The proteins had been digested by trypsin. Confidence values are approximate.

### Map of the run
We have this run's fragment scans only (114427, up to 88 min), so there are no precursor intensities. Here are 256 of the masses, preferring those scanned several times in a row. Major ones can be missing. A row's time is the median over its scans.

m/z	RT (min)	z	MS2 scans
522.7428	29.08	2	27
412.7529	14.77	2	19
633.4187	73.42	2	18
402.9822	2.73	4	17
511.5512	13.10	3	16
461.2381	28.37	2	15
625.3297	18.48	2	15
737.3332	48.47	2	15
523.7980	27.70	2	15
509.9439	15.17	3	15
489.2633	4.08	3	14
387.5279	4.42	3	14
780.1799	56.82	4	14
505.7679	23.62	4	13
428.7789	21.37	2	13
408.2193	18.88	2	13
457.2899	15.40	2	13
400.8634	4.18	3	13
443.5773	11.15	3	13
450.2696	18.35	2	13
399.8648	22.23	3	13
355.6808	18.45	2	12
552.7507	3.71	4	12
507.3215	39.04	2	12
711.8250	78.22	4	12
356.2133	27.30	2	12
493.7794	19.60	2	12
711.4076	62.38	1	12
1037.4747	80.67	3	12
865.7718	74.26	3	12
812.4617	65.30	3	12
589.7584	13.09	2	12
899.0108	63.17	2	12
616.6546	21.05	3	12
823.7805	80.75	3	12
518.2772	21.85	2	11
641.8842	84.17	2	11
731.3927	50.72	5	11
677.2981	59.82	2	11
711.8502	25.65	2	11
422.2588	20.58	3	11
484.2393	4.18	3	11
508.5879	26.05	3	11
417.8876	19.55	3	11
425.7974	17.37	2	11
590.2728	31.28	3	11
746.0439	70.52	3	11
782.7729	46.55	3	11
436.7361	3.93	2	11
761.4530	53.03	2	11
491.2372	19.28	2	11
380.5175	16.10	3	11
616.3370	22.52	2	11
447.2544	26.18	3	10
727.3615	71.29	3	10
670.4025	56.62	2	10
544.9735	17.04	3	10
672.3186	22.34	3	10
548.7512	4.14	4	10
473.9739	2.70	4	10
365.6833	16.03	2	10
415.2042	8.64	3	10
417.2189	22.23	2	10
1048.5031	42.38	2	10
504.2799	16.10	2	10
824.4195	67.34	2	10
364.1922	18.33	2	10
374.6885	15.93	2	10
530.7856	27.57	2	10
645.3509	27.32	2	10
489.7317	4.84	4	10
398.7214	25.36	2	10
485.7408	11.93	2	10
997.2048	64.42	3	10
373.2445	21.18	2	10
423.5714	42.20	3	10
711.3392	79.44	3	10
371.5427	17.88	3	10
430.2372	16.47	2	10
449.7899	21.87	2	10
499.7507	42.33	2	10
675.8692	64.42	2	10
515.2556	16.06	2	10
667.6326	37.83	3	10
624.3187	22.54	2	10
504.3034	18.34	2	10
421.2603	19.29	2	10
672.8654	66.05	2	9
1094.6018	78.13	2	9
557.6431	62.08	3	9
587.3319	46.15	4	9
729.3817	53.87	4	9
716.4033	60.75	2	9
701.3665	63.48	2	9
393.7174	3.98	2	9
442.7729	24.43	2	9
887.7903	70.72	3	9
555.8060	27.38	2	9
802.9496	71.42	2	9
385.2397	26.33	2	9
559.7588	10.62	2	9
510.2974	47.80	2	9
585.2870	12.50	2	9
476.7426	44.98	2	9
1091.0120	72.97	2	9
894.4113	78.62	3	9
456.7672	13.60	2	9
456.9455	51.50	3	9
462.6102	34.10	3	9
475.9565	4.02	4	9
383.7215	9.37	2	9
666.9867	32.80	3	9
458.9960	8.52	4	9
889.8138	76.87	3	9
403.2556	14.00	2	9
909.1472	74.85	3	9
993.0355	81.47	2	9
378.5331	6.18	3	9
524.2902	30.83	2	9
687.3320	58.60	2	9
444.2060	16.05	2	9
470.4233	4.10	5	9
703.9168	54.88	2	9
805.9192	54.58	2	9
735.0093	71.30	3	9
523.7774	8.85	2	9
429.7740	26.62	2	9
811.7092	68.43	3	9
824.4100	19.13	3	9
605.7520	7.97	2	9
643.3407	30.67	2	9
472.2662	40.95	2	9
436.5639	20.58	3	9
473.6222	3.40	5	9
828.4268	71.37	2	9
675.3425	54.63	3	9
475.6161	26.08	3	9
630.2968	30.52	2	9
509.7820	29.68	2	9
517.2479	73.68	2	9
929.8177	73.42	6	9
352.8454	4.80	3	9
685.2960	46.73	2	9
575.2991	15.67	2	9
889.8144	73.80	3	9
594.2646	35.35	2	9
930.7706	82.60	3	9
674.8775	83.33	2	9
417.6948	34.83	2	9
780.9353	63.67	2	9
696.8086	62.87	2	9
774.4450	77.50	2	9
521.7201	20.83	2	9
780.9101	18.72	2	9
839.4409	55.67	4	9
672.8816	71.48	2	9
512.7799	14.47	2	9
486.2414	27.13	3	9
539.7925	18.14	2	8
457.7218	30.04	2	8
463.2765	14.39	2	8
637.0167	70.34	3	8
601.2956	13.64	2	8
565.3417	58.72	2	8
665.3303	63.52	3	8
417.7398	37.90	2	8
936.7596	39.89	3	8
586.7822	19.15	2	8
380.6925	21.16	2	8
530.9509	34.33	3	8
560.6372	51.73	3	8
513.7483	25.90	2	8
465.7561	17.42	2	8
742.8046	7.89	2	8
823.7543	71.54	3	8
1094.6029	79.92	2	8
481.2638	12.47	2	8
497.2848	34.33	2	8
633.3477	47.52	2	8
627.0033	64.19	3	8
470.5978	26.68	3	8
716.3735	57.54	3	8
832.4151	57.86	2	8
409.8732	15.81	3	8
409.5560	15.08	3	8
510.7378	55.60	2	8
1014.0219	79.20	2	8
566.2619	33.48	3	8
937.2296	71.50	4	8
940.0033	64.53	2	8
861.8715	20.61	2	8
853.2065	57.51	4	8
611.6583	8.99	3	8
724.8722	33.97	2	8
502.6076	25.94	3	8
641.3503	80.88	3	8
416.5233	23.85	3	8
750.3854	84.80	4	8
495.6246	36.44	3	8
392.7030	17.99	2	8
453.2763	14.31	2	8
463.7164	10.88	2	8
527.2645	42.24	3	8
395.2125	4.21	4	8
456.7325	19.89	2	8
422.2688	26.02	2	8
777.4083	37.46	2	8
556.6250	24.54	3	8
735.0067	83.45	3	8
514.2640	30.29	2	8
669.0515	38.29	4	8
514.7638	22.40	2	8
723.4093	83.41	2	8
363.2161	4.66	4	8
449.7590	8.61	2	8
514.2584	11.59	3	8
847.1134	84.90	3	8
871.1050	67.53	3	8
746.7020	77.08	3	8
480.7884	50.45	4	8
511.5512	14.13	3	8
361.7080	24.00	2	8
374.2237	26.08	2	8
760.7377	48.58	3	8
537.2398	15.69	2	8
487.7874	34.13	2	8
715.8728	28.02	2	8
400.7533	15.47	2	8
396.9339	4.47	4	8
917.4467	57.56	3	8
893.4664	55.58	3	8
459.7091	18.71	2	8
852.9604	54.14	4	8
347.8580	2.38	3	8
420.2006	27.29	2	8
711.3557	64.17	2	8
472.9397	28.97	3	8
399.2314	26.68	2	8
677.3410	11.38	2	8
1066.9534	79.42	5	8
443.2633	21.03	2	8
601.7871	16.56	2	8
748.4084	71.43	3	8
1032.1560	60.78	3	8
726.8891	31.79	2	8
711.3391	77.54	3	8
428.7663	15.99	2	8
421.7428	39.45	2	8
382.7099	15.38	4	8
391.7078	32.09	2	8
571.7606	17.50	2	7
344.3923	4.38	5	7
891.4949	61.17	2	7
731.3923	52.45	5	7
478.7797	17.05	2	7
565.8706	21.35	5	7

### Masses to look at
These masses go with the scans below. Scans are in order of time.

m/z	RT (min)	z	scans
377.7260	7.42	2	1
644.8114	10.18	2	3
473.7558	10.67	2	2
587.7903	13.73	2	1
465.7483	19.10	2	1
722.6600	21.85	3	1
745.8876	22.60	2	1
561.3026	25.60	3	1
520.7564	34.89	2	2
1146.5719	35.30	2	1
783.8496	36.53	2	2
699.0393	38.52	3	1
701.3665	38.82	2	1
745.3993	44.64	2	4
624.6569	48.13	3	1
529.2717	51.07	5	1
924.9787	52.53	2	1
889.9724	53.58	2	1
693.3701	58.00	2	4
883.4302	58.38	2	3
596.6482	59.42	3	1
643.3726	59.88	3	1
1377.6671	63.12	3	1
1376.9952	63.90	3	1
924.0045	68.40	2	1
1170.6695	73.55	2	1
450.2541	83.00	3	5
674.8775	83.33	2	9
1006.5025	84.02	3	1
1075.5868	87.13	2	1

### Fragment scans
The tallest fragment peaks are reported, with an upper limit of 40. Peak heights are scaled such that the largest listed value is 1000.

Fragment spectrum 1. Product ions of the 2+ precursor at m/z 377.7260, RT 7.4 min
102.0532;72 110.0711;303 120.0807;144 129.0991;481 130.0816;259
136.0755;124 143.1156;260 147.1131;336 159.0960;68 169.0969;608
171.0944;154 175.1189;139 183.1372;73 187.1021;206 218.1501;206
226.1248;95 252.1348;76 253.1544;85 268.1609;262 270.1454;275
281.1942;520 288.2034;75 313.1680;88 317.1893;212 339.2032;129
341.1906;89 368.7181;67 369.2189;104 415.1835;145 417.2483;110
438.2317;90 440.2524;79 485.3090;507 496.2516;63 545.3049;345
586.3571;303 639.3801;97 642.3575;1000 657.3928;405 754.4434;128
Ion assignments:
y1	147.1131
b2	169.0969
y2	218.1501
b3-H2O	252.1348
b3	270.1454
internal PAVA	339.2032
precursor-H2O(2+)	368.7181
b5	438.2317
y5	485.3090
y6	586.3571
y7-H2O	639.3801
y7	657.3928
precursor	754.4434
Interpretation: PATPAVAK - 99%

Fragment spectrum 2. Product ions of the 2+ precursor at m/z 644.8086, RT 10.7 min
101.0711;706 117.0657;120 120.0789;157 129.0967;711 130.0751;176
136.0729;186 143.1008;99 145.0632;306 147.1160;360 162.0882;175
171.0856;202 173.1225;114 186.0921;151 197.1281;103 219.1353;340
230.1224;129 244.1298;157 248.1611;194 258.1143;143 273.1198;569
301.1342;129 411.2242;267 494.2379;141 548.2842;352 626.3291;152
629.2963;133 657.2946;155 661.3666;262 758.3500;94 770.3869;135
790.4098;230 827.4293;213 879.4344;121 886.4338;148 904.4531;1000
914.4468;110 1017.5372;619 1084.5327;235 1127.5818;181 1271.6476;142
Ion assignments: -
Interpretation: not identified

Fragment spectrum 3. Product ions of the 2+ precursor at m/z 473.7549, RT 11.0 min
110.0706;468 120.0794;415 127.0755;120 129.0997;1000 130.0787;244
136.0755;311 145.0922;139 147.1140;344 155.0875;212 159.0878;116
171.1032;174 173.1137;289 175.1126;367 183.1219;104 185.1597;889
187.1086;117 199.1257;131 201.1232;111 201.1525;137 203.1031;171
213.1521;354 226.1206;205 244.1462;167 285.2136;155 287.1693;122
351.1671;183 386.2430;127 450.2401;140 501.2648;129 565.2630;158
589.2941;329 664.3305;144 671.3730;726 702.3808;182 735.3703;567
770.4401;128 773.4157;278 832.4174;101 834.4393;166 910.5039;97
Ion assignments:
y1	147.1140
b5	589.2941
y6	671.3730
Interpretation: KM[Oxidation]ALENPK - 35%
Apparently also in the isolation window: IVAVDVGM[Oxidation]K [z=2] - y3 351.1671, y4 450.2401, y5 565.2630, y6 664.3305, y7 735.3703, y8 834.4393

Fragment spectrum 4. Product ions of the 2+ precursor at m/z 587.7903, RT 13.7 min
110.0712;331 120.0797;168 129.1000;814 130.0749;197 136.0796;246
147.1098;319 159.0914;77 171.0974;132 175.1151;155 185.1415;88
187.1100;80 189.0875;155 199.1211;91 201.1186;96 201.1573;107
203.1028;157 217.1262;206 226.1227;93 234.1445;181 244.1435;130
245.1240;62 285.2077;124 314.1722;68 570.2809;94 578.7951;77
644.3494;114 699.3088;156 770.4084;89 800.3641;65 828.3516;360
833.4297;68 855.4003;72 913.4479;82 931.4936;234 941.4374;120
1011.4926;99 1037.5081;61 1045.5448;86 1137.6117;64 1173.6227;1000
Ion assignments:
imm(H)	110.0712
y2	234.1445
b6	699.3088
b7	828.3516
y7	855.4003
b8	941.4374
y9	1011.4926
Interpretation: [Delta:H(2)C(2)]-HGVSYEELSK - 85%

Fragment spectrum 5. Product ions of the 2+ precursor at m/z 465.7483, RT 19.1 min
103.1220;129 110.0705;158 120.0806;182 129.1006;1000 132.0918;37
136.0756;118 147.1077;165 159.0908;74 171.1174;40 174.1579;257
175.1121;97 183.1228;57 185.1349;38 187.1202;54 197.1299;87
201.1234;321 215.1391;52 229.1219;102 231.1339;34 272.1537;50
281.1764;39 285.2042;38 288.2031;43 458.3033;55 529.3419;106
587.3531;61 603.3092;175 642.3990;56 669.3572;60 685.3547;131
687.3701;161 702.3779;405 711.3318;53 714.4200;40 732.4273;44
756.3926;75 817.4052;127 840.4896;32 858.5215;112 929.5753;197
Ion assignments:
a2	201.1234
y2	288.2031
y5	603.3092
y6-NH3	685.3547
y6	702.3779
y7	817.4052
Interpretation: LDVGEELR - 99%

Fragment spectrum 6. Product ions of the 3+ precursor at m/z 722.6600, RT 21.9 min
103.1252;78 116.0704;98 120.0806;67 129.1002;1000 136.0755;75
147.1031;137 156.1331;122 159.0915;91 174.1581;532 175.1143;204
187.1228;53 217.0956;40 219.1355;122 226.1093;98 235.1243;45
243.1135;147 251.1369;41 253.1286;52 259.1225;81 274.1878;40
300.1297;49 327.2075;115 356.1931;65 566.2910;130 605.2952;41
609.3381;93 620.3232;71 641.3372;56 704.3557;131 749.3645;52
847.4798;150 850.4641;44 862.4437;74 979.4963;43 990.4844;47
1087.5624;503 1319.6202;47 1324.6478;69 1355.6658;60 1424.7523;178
Ion assignments: -
Interpretation: no peptide assigned

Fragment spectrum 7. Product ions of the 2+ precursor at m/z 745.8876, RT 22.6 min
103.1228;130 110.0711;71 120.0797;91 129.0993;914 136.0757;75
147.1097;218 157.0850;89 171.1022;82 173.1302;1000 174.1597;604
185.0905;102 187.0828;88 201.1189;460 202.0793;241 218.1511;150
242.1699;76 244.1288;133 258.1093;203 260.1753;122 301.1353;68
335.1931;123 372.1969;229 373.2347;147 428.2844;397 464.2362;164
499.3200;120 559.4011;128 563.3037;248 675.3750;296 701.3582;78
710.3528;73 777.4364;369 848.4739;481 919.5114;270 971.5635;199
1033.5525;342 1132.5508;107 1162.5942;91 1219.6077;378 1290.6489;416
Ion assignments:
a2	173.1302
internal AAT	244.1288
internal AGE	258.1093
y3	335.1931
y4	464.2362
y5	563.3037
y7	777.4364
y8	848.4739
y9	919.5114
y10	1033.5525
y11	1162.5942
y12	1219.6077
y13	1290.6489
Interpretation: SIAGENAATIVQ[Deamidated]STK - 99%

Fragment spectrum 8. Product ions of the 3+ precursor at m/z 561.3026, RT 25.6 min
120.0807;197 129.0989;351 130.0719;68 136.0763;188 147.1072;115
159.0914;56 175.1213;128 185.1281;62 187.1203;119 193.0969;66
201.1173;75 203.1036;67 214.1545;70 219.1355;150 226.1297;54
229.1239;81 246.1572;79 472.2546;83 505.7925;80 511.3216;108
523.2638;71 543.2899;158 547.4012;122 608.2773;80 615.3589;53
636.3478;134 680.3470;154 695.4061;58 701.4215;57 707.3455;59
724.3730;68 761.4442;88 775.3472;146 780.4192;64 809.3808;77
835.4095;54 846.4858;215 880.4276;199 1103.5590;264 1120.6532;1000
Ion assignments:
imm(F)	120.0807
y1	175.1213
y4	523.2638
b5	608.2773
y5	636.3478
b6	707.3455
b7	835.4095
y7	846.4858
Interpretation: LNHDQVQPILFNSR at M+1 - 90%

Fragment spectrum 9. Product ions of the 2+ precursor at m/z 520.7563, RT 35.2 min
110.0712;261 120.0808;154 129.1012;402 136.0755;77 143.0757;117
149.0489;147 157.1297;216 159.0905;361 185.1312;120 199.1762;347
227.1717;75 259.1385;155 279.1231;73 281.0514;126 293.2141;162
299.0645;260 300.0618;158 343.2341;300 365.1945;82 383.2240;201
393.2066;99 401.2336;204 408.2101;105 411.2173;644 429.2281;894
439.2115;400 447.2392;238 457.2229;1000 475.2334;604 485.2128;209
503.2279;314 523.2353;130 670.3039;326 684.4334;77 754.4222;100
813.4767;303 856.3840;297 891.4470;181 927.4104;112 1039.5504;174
Ion assignments:
imm(F)	120.0808
y1-H2O	129.1012
imm(W)	159.0905
b2	185.1312
y4	408.2101
y5	523.2353
y6	670.3039
y7	856.3840
y8	927.4104
Interpretation: LAWFDSSSK - 99%

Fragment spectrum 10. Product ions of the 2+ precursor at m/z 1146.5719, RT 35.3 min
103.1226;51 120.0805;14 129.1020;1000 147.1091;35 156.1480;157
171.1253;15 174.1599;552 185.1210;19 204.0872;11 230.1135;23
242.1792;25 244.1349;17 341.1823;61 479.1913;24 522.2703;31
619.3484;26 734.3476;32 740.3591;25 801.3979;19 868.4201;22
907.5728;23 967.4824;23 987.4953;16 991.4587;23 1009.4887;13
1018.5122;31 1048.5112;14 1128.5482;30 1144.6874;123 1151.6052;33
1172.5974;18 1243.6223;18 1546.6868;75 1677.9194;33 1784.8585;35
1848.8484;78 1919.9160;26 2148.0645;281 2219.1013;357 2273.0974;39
Ion assignments: -
Interpretation: unassigned

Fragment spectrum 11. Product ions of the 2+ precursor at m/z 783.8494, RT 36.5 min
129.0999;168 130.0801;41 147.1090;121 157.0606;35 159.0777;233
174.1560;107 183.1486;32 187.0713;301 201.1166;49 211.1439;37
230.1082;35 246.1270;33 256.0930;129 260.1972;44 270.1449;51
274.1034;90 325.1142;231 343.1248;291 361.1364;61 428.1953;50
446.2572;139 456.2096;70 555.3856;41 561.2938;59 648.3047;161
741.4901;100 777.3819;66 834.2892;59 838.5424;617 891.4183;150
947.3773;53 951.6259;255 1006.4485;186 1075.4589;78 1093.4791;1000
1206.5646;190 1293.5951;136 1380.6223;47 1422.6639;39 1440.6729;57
Ion assignments: -
Interpretation: unknown

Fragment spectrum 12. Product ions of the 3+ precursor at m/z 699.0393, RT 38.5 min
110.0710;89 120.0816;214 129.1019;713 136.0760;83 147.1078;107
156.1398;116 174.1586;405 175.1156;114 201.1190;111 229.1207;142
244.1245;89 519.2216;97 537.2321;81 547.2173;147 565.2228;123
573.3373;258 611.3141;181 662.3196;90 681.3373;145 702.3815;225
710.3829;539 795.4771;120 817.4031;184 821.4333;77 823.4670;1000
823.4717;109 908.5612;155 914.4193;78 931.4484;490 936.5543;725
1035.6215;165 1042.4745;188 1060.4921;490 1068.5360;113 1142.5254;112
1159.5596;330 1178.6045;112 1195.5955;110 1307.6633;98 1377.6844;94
Ion assignments:
internal EV	229.1207
y5	573.3373
b5	611.3141
y6	702.3815
b6	710.3829
a7	795.4771
y7	817.4031
b7	823.4670
a8	908.5612
y8-NH3	914.4193
y8	931.4484
b8	936.5543
b9	1035.6215
y9-H2O	1042.4745
y9	1060.4921
y10-NH3	1142.5254
y10	1159.5596
Interpretation: VRPEEVLIVENDEGEIVR - 99%

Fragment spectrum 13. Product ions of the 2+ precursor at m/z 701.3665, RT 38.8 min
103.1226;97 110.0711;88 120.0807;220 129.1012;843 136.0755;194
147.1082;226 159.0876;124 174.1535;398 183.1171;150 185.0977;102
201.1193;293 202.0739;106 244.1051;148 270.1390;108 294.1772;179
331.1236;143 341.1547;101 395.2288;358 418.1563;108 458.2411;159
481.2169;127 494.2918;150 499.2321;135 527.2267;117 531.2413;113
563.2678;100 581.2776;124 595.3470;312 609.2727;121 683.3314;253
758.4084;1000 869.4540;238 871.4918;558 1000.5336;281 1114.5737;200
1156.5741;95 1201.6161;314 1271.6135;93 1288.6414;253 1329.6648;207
Ion assignments:
imm(F)	120.0807
y1-H2O	129.1012
imm(Y)	136.0755
internal SNE	331.1236
y3	395.2288
internal SSNE	418.1563
y4	494.2918
b5	531.2413
y5	595.3470
y6	758.4084
y7	871.4918
y8	1000.5336
y9	1114.5737
y10	1201.6161
y11-NH3	1271.6135
y11	1288.6414
Interpretation: LSSNEIYTVTFK - 99%

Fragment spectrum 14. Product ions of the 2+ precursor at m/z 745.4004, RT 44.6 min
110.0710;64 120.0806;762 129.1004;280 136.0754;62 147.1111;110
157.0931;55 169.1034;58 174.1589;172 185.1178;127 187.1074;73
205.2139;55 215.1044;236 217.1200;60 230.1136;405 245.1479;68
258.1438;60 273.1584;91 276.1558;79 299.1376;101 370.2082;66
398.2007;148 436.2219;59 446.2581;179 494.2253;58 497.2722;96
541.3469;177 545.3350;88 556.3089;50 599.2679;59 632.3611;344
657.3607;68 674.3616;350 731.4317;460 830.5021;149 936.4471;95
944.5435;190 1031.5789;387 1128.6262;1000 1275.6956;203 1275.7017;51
Ion assignments:
imm(F)	120.0806
y1	147.1111
a2	187.1074
b2	215.1044
y2-H2O	258.1438
y2	276.1558
internal PSN	299.1376
y4	446.2581
internal PSNVV	497.2722
y5	545.3350
y11-NH3(2+)	556.3089
y6	632.3611
y7	731.4317
y8	830.5021
y9	944.5435
y10	1031.5789
y11	1128.6262
y12	1275.6956
Interpretation: VDFPSNVVSVGIEK - 99%

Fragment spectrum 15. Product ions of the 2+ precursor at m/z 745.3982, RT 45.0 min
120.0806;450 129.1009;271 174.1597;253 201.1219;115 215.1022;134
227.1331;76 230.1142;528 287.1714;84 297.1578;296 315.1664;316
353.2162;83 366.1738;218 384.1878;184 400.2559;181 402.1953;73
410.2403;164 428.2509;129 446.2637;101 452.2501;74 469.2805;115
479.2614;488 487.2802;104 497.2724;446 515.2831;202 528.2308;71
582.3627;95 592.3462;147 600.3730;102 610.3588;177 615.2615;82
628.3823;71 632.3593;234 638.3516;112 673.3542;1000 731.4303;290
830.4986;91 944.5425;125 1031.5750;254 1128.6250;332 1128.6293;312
Same precursor as scan 14 and at about the same time. Recurring here: that scan's b2, y4, y6, y7, y8, y9, y10 and y11.
Ion assignments:
imm(F)	120.0806
y1-H2O	129.1009
b2	215.1022
y4-H2O	428.2509
y4	446.2637
internal PSNVV	497.2724
y6	632.3593
y12(2+)	638.3516
y7	731.4303
y8	830.4986
y9	944.5425
y10	1031.5750
y11	1128.6250
Interpretation: VDFPSNVVSVGIEK - 99%

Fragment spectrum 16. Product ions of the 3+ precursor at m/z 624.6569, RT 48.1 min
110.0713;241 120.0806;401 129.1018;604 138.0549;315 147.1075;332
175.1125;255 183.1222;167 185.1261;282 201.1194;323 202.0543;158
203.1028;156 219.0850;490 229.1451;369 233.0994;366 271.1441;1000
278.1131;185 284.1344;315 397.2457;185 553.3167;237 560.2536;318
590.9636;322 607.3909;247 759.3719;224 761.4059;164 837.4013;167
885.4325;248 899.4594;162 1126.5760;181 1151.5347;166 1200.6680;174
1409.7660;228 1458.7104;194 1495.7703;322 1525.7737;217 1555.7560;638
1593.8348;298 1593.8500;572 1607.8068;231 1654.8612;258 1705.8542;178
Ion assignments:
imm(H)	110.0713
y1-H2O	129.1018
b2	278.1131
y7	761.4059
y10	1126.5760
y13	1409.7660
y15	1593.8500
Interpretation: YNPSALVDHLDVESALK at M+1 - 70%

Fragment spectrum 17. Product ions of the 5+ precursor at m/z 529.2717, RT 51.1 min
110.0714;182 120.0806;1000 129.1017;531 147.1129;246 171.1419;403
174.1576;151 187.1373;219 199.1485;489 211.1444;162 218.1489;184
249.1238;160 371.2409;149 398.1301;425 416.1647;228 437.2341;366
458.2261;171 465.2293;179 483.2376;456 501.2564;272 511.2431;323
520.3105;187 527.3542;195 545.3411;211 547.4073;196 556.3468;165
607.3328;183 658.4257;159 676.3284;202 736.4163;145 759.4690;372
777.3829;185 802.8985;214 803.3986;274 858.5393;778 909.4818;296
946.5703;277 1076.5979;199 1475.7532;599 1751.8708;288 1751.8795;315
Ion assignments:
imm(H)	110.0714
imm(F)	120.0806
y1-H2O	129.1017
y1	147.1129
y2	218.1489
y5	527.3542
y10(2+)	607.3328
b6	676.3284
b7	777.3829
y13(2+)	802.8985
y13(2+) M+1	803.3986
y9	1076.5979
y12	1475.7532
y14	1751.8708
Interpretation: KEFGVDTIFEDFHYEEKPLVAK at M+1 - 90%

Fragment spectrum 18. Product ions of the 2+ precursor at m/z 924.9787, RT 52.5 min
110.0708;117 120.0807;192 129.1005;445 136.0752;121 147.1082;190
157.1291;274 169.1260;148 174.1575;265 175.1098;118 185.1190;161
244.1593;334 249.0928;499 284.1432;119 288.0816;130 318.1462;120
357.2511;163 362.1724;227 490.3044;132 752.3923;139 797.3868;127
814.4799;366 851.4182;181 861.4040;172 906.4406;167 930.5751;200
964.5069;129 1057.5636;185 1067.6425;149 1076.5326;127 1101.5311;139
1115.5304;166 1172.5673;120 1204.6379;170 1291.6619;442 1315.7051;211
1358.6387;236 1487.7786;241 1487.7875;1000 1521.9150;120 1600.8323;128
Ion assignments:
imm(F)	120.0807
b2	249.0928
b3	362.1724
y7	814.4799
b8	906.4406
y9	1057.5636
y10	1204.6379
y11	1291.6619
y13	1487.7875
Interpretation: M[Oxidation]TLPVSFNEPTSLLQR - 90%

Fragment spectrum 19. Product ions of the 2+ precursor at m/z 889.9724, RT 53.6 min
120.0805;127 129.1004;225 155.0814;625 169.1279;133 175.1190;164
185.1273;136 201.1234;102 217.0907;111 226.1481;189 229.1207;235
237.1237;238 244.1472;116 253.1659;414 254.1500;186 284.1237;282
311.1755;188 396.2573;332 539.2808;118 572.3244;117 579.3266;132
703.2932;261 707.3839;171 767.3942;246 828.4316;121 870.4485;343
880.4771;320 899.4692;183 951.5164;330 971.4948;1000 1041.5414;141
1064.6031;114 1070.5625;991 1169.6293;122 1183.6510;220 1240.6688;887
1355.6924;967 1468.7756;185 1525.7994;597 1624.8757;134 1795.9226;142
Ion assignments:
b2	155.0814
y1	175.1190
internal VT	201.1234
internal LD	229.1207
b3	254.1500
b4	311.1755
b6	539.2808
y4	579.3266
y5	707.3839
y6	870.4485
y7	971.4948
y8	1070.5625
y9	1183.6510
y10	1240.6688
y11	1355.6924
y12	1468.7756
y13	1525.7994
y14	1624.8757
Interpretation: GPVGLDGLVTYQYQLR - 99%

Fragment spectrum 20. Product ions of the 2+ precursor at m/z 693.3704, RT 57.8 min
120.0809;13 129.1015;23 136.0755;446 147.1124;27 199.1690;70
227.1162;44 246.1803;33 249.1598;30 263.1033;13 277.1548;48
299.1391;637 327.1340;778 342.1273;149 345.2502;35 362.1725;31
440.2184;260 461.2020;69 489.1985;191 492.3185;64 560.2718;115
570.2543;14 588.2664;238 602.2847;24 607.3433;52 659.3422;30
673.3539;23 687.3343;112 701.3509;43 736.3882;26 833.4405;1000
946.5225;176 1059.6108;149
Ion assignments:
imm(F)	120.0809
y1-H2O	129.1015
imm(Y)	136.0755
y1	147.1124
y2	246.1803
internal YL-CO	249.1598
internal DF	263.1033
internal YL	277.1548
a2	299.1391
b2	327.1340
internal PED	342.1273
y3	345.2502
internal DFV	362.1725
b3	440.2184
internal PEDF	489.1985
y4	492.3185
internal PEDFV	588.2664
y5	607.3433
internal PEDFVV	687.3343
y6	736.3882
y7	833.4405
y8	946.5225
y9	1059.6108
Interpretation: YYLIPEDFVVK - 99%

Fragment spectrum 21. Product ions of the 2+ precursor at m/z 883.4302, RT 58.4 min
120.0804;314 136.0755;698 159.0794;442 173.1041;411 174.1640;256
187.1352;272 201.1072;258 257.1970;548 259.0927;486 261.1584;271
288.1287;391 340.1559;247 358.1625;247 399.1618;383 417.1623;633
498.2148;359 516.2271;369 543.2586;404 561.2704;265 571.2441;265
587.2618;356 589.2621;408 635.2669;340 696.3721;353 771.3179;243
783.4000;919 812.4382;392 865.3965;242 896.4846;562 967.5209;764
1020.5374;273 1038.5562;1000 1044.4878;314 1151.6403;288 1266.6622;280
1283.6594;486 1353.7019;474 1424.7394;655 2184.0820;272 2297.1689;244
Ion assignments:
b2	259.0927
y2	261.1584
b4-H2O	498.2148
b4	516.2271
Interpretation: EEKENKQSIAEESNK at M+3 - 25%

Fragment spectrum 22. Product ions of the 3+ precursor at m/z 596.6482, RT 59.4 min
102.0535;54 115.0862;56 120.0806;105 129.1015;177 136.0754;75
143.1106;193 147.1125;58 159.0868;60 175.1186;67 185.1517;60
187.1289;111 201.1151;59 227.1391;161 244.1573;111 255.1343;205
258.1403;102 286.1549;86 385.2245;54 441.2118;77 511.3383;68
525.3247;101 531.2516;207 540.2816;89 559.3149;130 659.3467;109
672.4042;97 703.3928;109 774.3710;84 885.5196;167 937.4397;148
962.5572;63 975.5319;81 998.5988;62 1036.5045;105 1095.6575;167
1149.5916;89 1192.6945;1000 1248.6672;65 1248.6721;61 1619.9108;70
Ion assignments:
imm(E)	102.0535
imm(Y)	136.0754
y1	175.1186
a2	227.1391
b2	255.1343
internal WVV	385.2245
b3	441.2118
y5	531.2516
b4	540.2816
y6	659.3467
y7	774.3710
y8	937.4397
y9	1036.5045
y10	1149.5916
y11	1248.6672
Interpretation: [Delta:H(2)C(2)]-VEWVVIVYDKPGSDR - 85%

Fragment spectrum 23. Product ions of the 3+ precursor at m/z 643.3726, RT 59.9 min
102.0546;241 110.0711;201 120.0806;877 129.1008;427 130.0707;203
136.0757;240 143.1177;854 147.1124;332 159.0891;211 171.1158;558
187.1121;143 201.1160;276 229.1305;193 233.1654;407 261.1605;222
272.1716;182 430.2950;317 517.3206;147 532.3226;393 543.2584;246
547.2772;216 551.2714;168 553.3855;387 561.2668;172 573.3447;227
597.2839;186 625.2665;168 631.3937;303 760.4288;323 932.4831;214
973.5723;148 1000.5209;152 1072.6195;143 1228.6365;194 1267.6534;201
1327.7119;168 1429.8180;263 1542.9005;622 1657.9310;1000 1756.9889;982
Ion assignments:
imm(F)	120.0806
y1-H2O	129.1008
a2	143.1177
y1	147.1124
b2	171.1158
y4	430.2950
y10	1072.6195
y13	1429.8180
y14	1542.9005
y15	1657.9310
y16	1756.9889
Interpretation: AVVDLSNRPFAVIDLGLK at M+1 - 50%

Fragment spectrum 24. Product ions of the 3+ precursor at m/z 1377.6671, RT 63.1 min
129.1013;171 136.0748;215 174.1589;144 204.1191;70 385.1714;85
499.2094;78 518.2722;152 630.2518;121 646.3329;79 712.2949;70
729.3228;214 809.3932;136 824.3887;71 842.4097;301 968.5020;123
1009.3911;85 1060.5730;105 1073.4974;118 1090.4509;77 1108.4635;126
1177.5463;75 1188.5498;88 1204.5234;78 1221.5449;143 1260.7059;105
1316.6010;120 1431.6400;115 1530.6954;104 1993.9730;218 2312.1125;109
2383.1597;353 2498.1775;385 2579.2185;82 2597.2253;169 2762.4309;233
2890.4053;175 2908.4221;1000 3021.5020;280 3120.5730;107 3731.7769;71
Ion assignments:
y1-H2O	129.1013
imm(Y)	136.0748
internal PGTE	385.1714
y4	518.2722
internal PGTENM	630.2518
y5	646.3329
y6	809.3932
b9	1009.3911
y8	1073.4974
b10-H2O	1090.4509
b10	1108.4635
y9	1188.5498
b11-NH3	1204.5234
b11	1221.5449
y10	1316.6010
y11	1431.6400
y12	1530.6954
y20	2312.1125
y21	2383.1597
y22	2498.1775
y23-H2O	2579.2185
y23	2597.2253
y26-H2O	2890.4053
y26	2908.4221
y27	3021.5020
y28	3120.5730
y34-H2O	3731.7769
Interpretation: TDYPGTENMVIPTIVN[Deamidated]AGGKEPLTVVDQDTYYQWQGK at M+2 - 90%

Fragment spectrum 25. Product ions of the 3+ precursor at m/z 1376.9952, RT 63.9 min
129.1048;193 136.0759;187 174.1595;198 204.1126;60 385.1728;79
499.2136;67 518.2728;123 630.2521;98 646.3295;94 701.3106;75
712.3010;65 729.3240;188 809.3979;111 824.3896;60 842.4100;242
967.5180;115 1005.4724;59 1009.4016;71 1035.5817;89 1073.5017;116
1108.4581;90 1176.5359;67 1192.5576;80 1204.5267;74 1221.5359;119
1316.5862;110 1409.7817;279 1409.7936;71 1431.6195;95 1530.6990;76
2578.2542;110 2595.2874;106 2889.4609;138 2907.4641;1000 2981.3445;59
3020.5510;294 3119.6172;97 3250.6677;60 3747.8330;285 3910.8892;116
Ion assignments:
imm(Y)	136.0759
internal PGTE	385.1728
internal PGTEN	499.2136
y4	518.2728
internal PGTENM	630.2521
y5	646.3295
y6	809.3979
b9	1009.4016
y8	1073.5017
b10	1108.4581
b11-NH3	1204.5267
b11	1221.5359
y10	1316.5862
y11	1431.6195
y12	1530.6990
y23-H2O	2578.2542
y26-H2O	2889.4609
y26	2907.4641
y27	3020.5510
y28	3119.6172
y29	3250.6677
Interpretation: TDYPGTENMVIPTIVNAGGKEPLTVVDQDTYYQWQGK at M+1 - 90%

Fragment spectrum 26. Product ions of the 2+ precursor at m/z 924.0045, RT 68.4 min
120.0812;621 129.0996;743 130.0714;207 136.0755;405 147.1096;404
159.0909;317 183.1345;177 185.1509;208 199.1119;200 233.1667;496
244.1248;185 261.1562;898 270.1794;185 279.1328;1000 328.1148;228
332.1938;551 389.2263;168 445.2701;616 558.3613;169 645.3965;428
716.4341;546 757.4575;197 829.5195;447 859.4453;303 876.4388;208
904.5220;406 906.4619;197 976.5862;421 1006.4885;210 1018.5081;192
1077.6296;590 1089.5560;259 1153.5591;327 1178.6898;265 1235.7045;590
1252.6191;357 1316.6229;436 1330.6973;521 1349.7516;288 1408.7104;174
Ion assignments:
imm(F)	120.0812
y2-NH3	244.1248
y2	261.1562
b3	270.1794
y3	332.1938
y4	445.2701
y5	558.3613
y6	645.3965
y7	716.4341
y8	829.5195
y9	976.5862
b11	1018.5081
y10	1077.6296
y11	1178.6898
y12	1235.7045
y13	1349.7516
Interpretation: VGLGGNNGTTFLASILANK - 99%

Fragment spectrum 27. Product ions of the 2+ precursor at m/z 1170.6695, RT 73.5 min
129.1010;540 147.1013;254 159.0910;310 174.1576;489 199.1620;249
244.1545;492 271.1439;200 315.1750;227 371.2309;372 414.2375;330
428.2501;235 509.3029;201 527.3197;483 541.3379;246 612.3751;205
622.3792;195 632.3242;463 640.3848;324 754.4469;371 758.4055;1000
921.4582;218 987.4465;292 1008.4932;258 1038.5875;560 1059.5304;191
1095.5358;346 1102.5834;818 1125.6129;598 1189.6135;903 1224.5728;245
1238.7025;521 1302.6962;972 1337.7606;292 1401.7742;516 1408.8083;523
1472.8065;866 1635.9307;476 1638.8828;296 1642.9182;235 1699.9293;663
Ion assignments:
y1-H2O	129.1010
b4	371.2309
y4-H2O	414.2375
b6	541.3379
b9	754.4469
y10	1102.5834
y11	1189.6135
y12	1302.6962
y13	1401.7742
y14	1472.8065
y16	1642.9182
y17	1699.9293
Interpretation: IISGLGVGGIAVLSPMLISETSPK at M+1 - 90%

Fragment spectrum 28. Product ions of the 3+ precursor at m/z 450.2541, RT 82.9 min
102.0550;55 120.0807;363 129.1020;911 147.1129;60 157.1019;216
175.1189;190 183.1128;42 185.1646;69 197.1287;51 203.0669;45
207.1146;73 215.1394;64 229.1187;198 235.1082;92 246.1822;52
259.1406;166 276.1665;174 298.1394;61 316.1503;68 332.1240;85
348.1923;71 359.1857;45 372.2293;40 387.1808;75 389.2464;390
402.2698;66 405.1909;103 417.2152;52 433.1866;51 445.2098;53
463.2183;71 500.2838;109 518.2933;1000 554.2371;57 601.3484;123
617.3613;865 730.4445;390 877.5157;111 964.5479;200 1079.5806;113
Ion assignments:
imm(E)	102.0550
imm(F)	120.0807
a2	129.1020
y1	175.1189
internal IT-H2O	197.1287
internal DS	203.0669
internal SF-CO	207.1146
internal IT	215.1394
internal LD	229.1187
internal SF	235.1082
y2-NH3	259.1406
y2	276.1665
internal LDS-H2O	298.1394
internal LDS	316.1503
internal SFL	348.1923
y3	389.2464
internal LDSF	463.2183
y4-H2O	500.2838
y4	518.2933
y5	617.3613
y6	730.4445
y7	877.5157
y8	964.5479
y9	1079.5806
Interpretation: GVLDSFLVEITR - 99%

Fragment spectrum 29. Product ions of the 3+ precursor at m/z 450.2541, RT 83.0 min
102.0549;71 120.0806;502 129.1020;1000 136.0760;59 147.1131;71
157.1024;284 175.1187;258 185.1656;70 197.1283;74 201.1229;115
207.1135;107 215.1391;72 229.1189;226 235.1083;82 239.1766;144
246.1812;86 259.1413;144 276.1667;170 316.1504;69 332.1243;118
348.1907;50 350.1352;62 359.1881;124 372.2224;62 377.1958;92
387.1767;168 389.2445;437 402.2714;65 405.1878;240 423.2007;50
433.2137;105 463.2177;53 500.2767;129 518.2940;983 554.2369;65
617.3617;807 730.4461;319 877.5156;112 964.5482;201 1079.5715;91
The same precursor as scan 28 and at about the same time. The peaks in common include that scan's y1, y2, y4, y5, y6, y7, y8 and y9.
Ion assignments:
imm(E)	102.0549
imm(F)	120.0806
a2	129.1020
y1	175.1187
internal IT-H2O	197.1283
internal LD-CO	201.1229
internal SF-CO	207.1135
internal IT	215.1391
internal LD	229.1189
internal SF	235.1083
y2-NH3	259.1413
y2	276.1667
internal LDS	316.1504
internal DSF-H2O	332.1243
internal SFL	348.1907
internal DSF	350.1352
y3-NH3	372.2224
internal LDSF	463.2177
y4	518.2940
y5	617.3617
y6	730.4461
y7	877.5156
y8	964.5482
y9	1079.5715
Interpretation: GVLDSFLVEITR - 99%

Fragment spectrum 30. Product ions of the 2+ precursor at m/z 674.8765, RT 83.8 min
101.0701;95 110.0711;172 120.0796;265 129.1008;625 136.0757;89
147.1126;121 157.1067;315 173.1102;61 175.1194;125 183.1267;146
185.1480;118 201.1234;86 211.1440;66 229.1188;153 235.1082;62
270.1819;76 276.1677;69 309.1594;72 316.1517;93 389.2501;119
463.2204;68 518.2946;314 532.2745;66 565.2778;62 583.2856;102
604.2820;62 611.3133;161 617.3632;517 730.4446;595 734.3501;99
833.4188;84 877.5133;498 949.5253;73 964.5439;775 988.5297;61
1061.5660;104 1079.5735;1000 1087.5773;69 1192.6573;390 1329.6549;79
Same neutral mass as scan 28, in a different charge state. Shared peaks include that scan's y2, y3, y4, y5, y6, y7, y8 and y9.
Ion assignments:
imm(F)	120.0796
a2	129.1008
y1-H2O	157.1067
y1	175.1194
internal LD-CO	201.1234
internal LD	229.1188
internal SF	235.1082
b3	270.1819
y2	276.1677
internal LDS	316.1517
y3	389.2501
internal LDSF	463.2204
y4	518.2946
y5	617.3632
y6	730.4446
y7	877.5133
y8	964.5439
y9-H2O	1061.5660
y9	1079.5735
y10	1192.6573
Interpretation: GVLDSFLVEITR - 99%

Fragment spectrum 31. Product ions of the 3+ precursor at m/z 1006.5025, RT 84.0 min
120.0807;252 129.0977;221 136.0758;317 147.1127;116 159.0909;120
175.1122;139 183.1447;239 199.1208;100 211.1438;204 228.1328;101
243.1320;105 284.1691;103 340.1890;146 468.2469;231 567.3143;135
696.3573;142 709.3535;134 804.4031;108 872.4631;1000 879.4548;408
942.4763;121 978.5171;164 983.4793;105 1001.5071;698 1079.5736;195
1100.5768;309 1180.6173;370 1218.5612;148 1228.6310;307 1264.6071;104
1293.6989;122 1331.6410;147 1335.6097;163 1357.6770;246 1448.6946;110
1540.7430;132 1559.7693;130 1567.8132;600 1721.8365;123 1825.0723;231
Ion assignments:
imm(Y)	136.0758
imm(W)	159.0909
internal IP	211.1438
internal QV	228.1328
internal LE	243.1320
internal PLE	340.1890
internal PLEQ	468.2469
internal PLEQV	567.3143
internal PLEQVE	696.3573
y7	872.4631
y8	1001.5071
y9	1100.5768
y10	1228.6310
y11	1357.6770
b13	1448.6946
y13	1567.8132
Interpretation: GLLELDYEESDAIPLEQVEPWTEIAR at M+2 - 90%

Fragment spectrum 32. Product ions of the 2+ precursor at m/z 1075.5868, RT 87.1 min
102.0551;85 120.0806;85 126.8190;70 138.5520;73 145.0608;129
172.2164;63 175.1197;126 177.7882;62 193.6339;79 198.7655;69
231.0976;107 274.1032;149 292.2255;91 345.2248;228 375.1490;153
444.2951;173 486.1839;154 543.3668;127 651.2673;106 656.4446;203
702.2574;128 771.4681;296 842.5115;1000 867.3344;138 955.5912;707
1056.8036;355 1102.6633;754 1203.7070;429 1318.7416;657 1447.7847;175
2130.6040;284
Ion assignments:
imm(E)	102.0551
y1	175.1197
b2	231.0976
y4	543.3668
y7	842.5115
y8	955.5912
Interpretation: TESAVSRM[Oxidation]QSVIELGRVIR at M+3 - 65%

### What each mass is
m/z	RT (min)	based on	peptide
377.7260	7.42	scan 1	PATPAVAK
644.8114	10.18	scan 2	unassigned
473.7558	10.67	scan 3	KM[Oxidation]ALENPK (only a guess)
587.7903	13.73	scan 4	[Delta:H(2)C(2)]-HGVSYEELSK
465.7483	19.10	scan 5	LDVGEELR
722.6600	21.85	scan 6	unassigned
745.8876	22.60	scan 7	SIAGENAATIVQ[Deamidated]STK
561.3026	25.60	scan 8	LNHDQVQPILFNSR at M+1
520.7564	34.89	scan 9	LAWFDSSSK
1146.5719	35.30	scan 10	unassigned
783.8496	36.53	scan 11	unassigned
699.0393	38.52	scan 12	VRPEEVLIVENDEGEIVR
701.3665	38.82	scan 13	LSSNEIYTVTFK
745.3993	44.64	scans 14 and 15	VDFPSNVVSVGIEK
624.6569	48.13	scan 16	YNPSALVDHLDVESALK at M+1 (uncertain)
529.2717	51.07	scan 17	KEFGVDTIFEDFHYEEKPLVAK at M+1
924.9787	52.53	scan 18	M[Oxidation]TLPVSFNEPTSLLQR
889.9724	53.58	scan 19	GPVGLDGLVTYQYQLR
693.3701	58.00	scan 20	YYLIPEDFVVK
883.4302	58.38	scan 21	EEKENKQSIAEESNK at M+3 (only a guess)
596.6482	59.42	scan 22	[Delta:H(2)C(2)]-VEWVVIVYDKPGSDR
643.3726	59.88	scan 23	AVVDLSNRPFAVIDLGLK at M+1 (only a guess)
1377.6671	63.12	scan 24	TDYPGTENMVIPTIVN[Deamidated]AGGKEPLTVVDQDTYYQWQGK at M+2
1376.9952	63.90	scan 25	TDYPGTENMVIPTIVNAGGKEPLTVVDQDTYYQWQGK at M+1
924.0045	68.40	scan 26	VGLGGNNGTTFLASILANK
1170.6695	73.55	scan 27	IISGLGVGGIAVLSPMLISETSPK at M+1
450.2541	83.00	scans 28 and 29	GVLDSFLVEITR
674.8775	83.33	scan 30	GVLDSFLVEITR
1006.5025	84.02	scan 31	GLLELDYEESDAIPLEQVEPWTEIAR at M+2
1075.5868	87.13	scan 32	TESAVSRM[Oxidation]QSVIELGRVIR at M+3 (uncertain)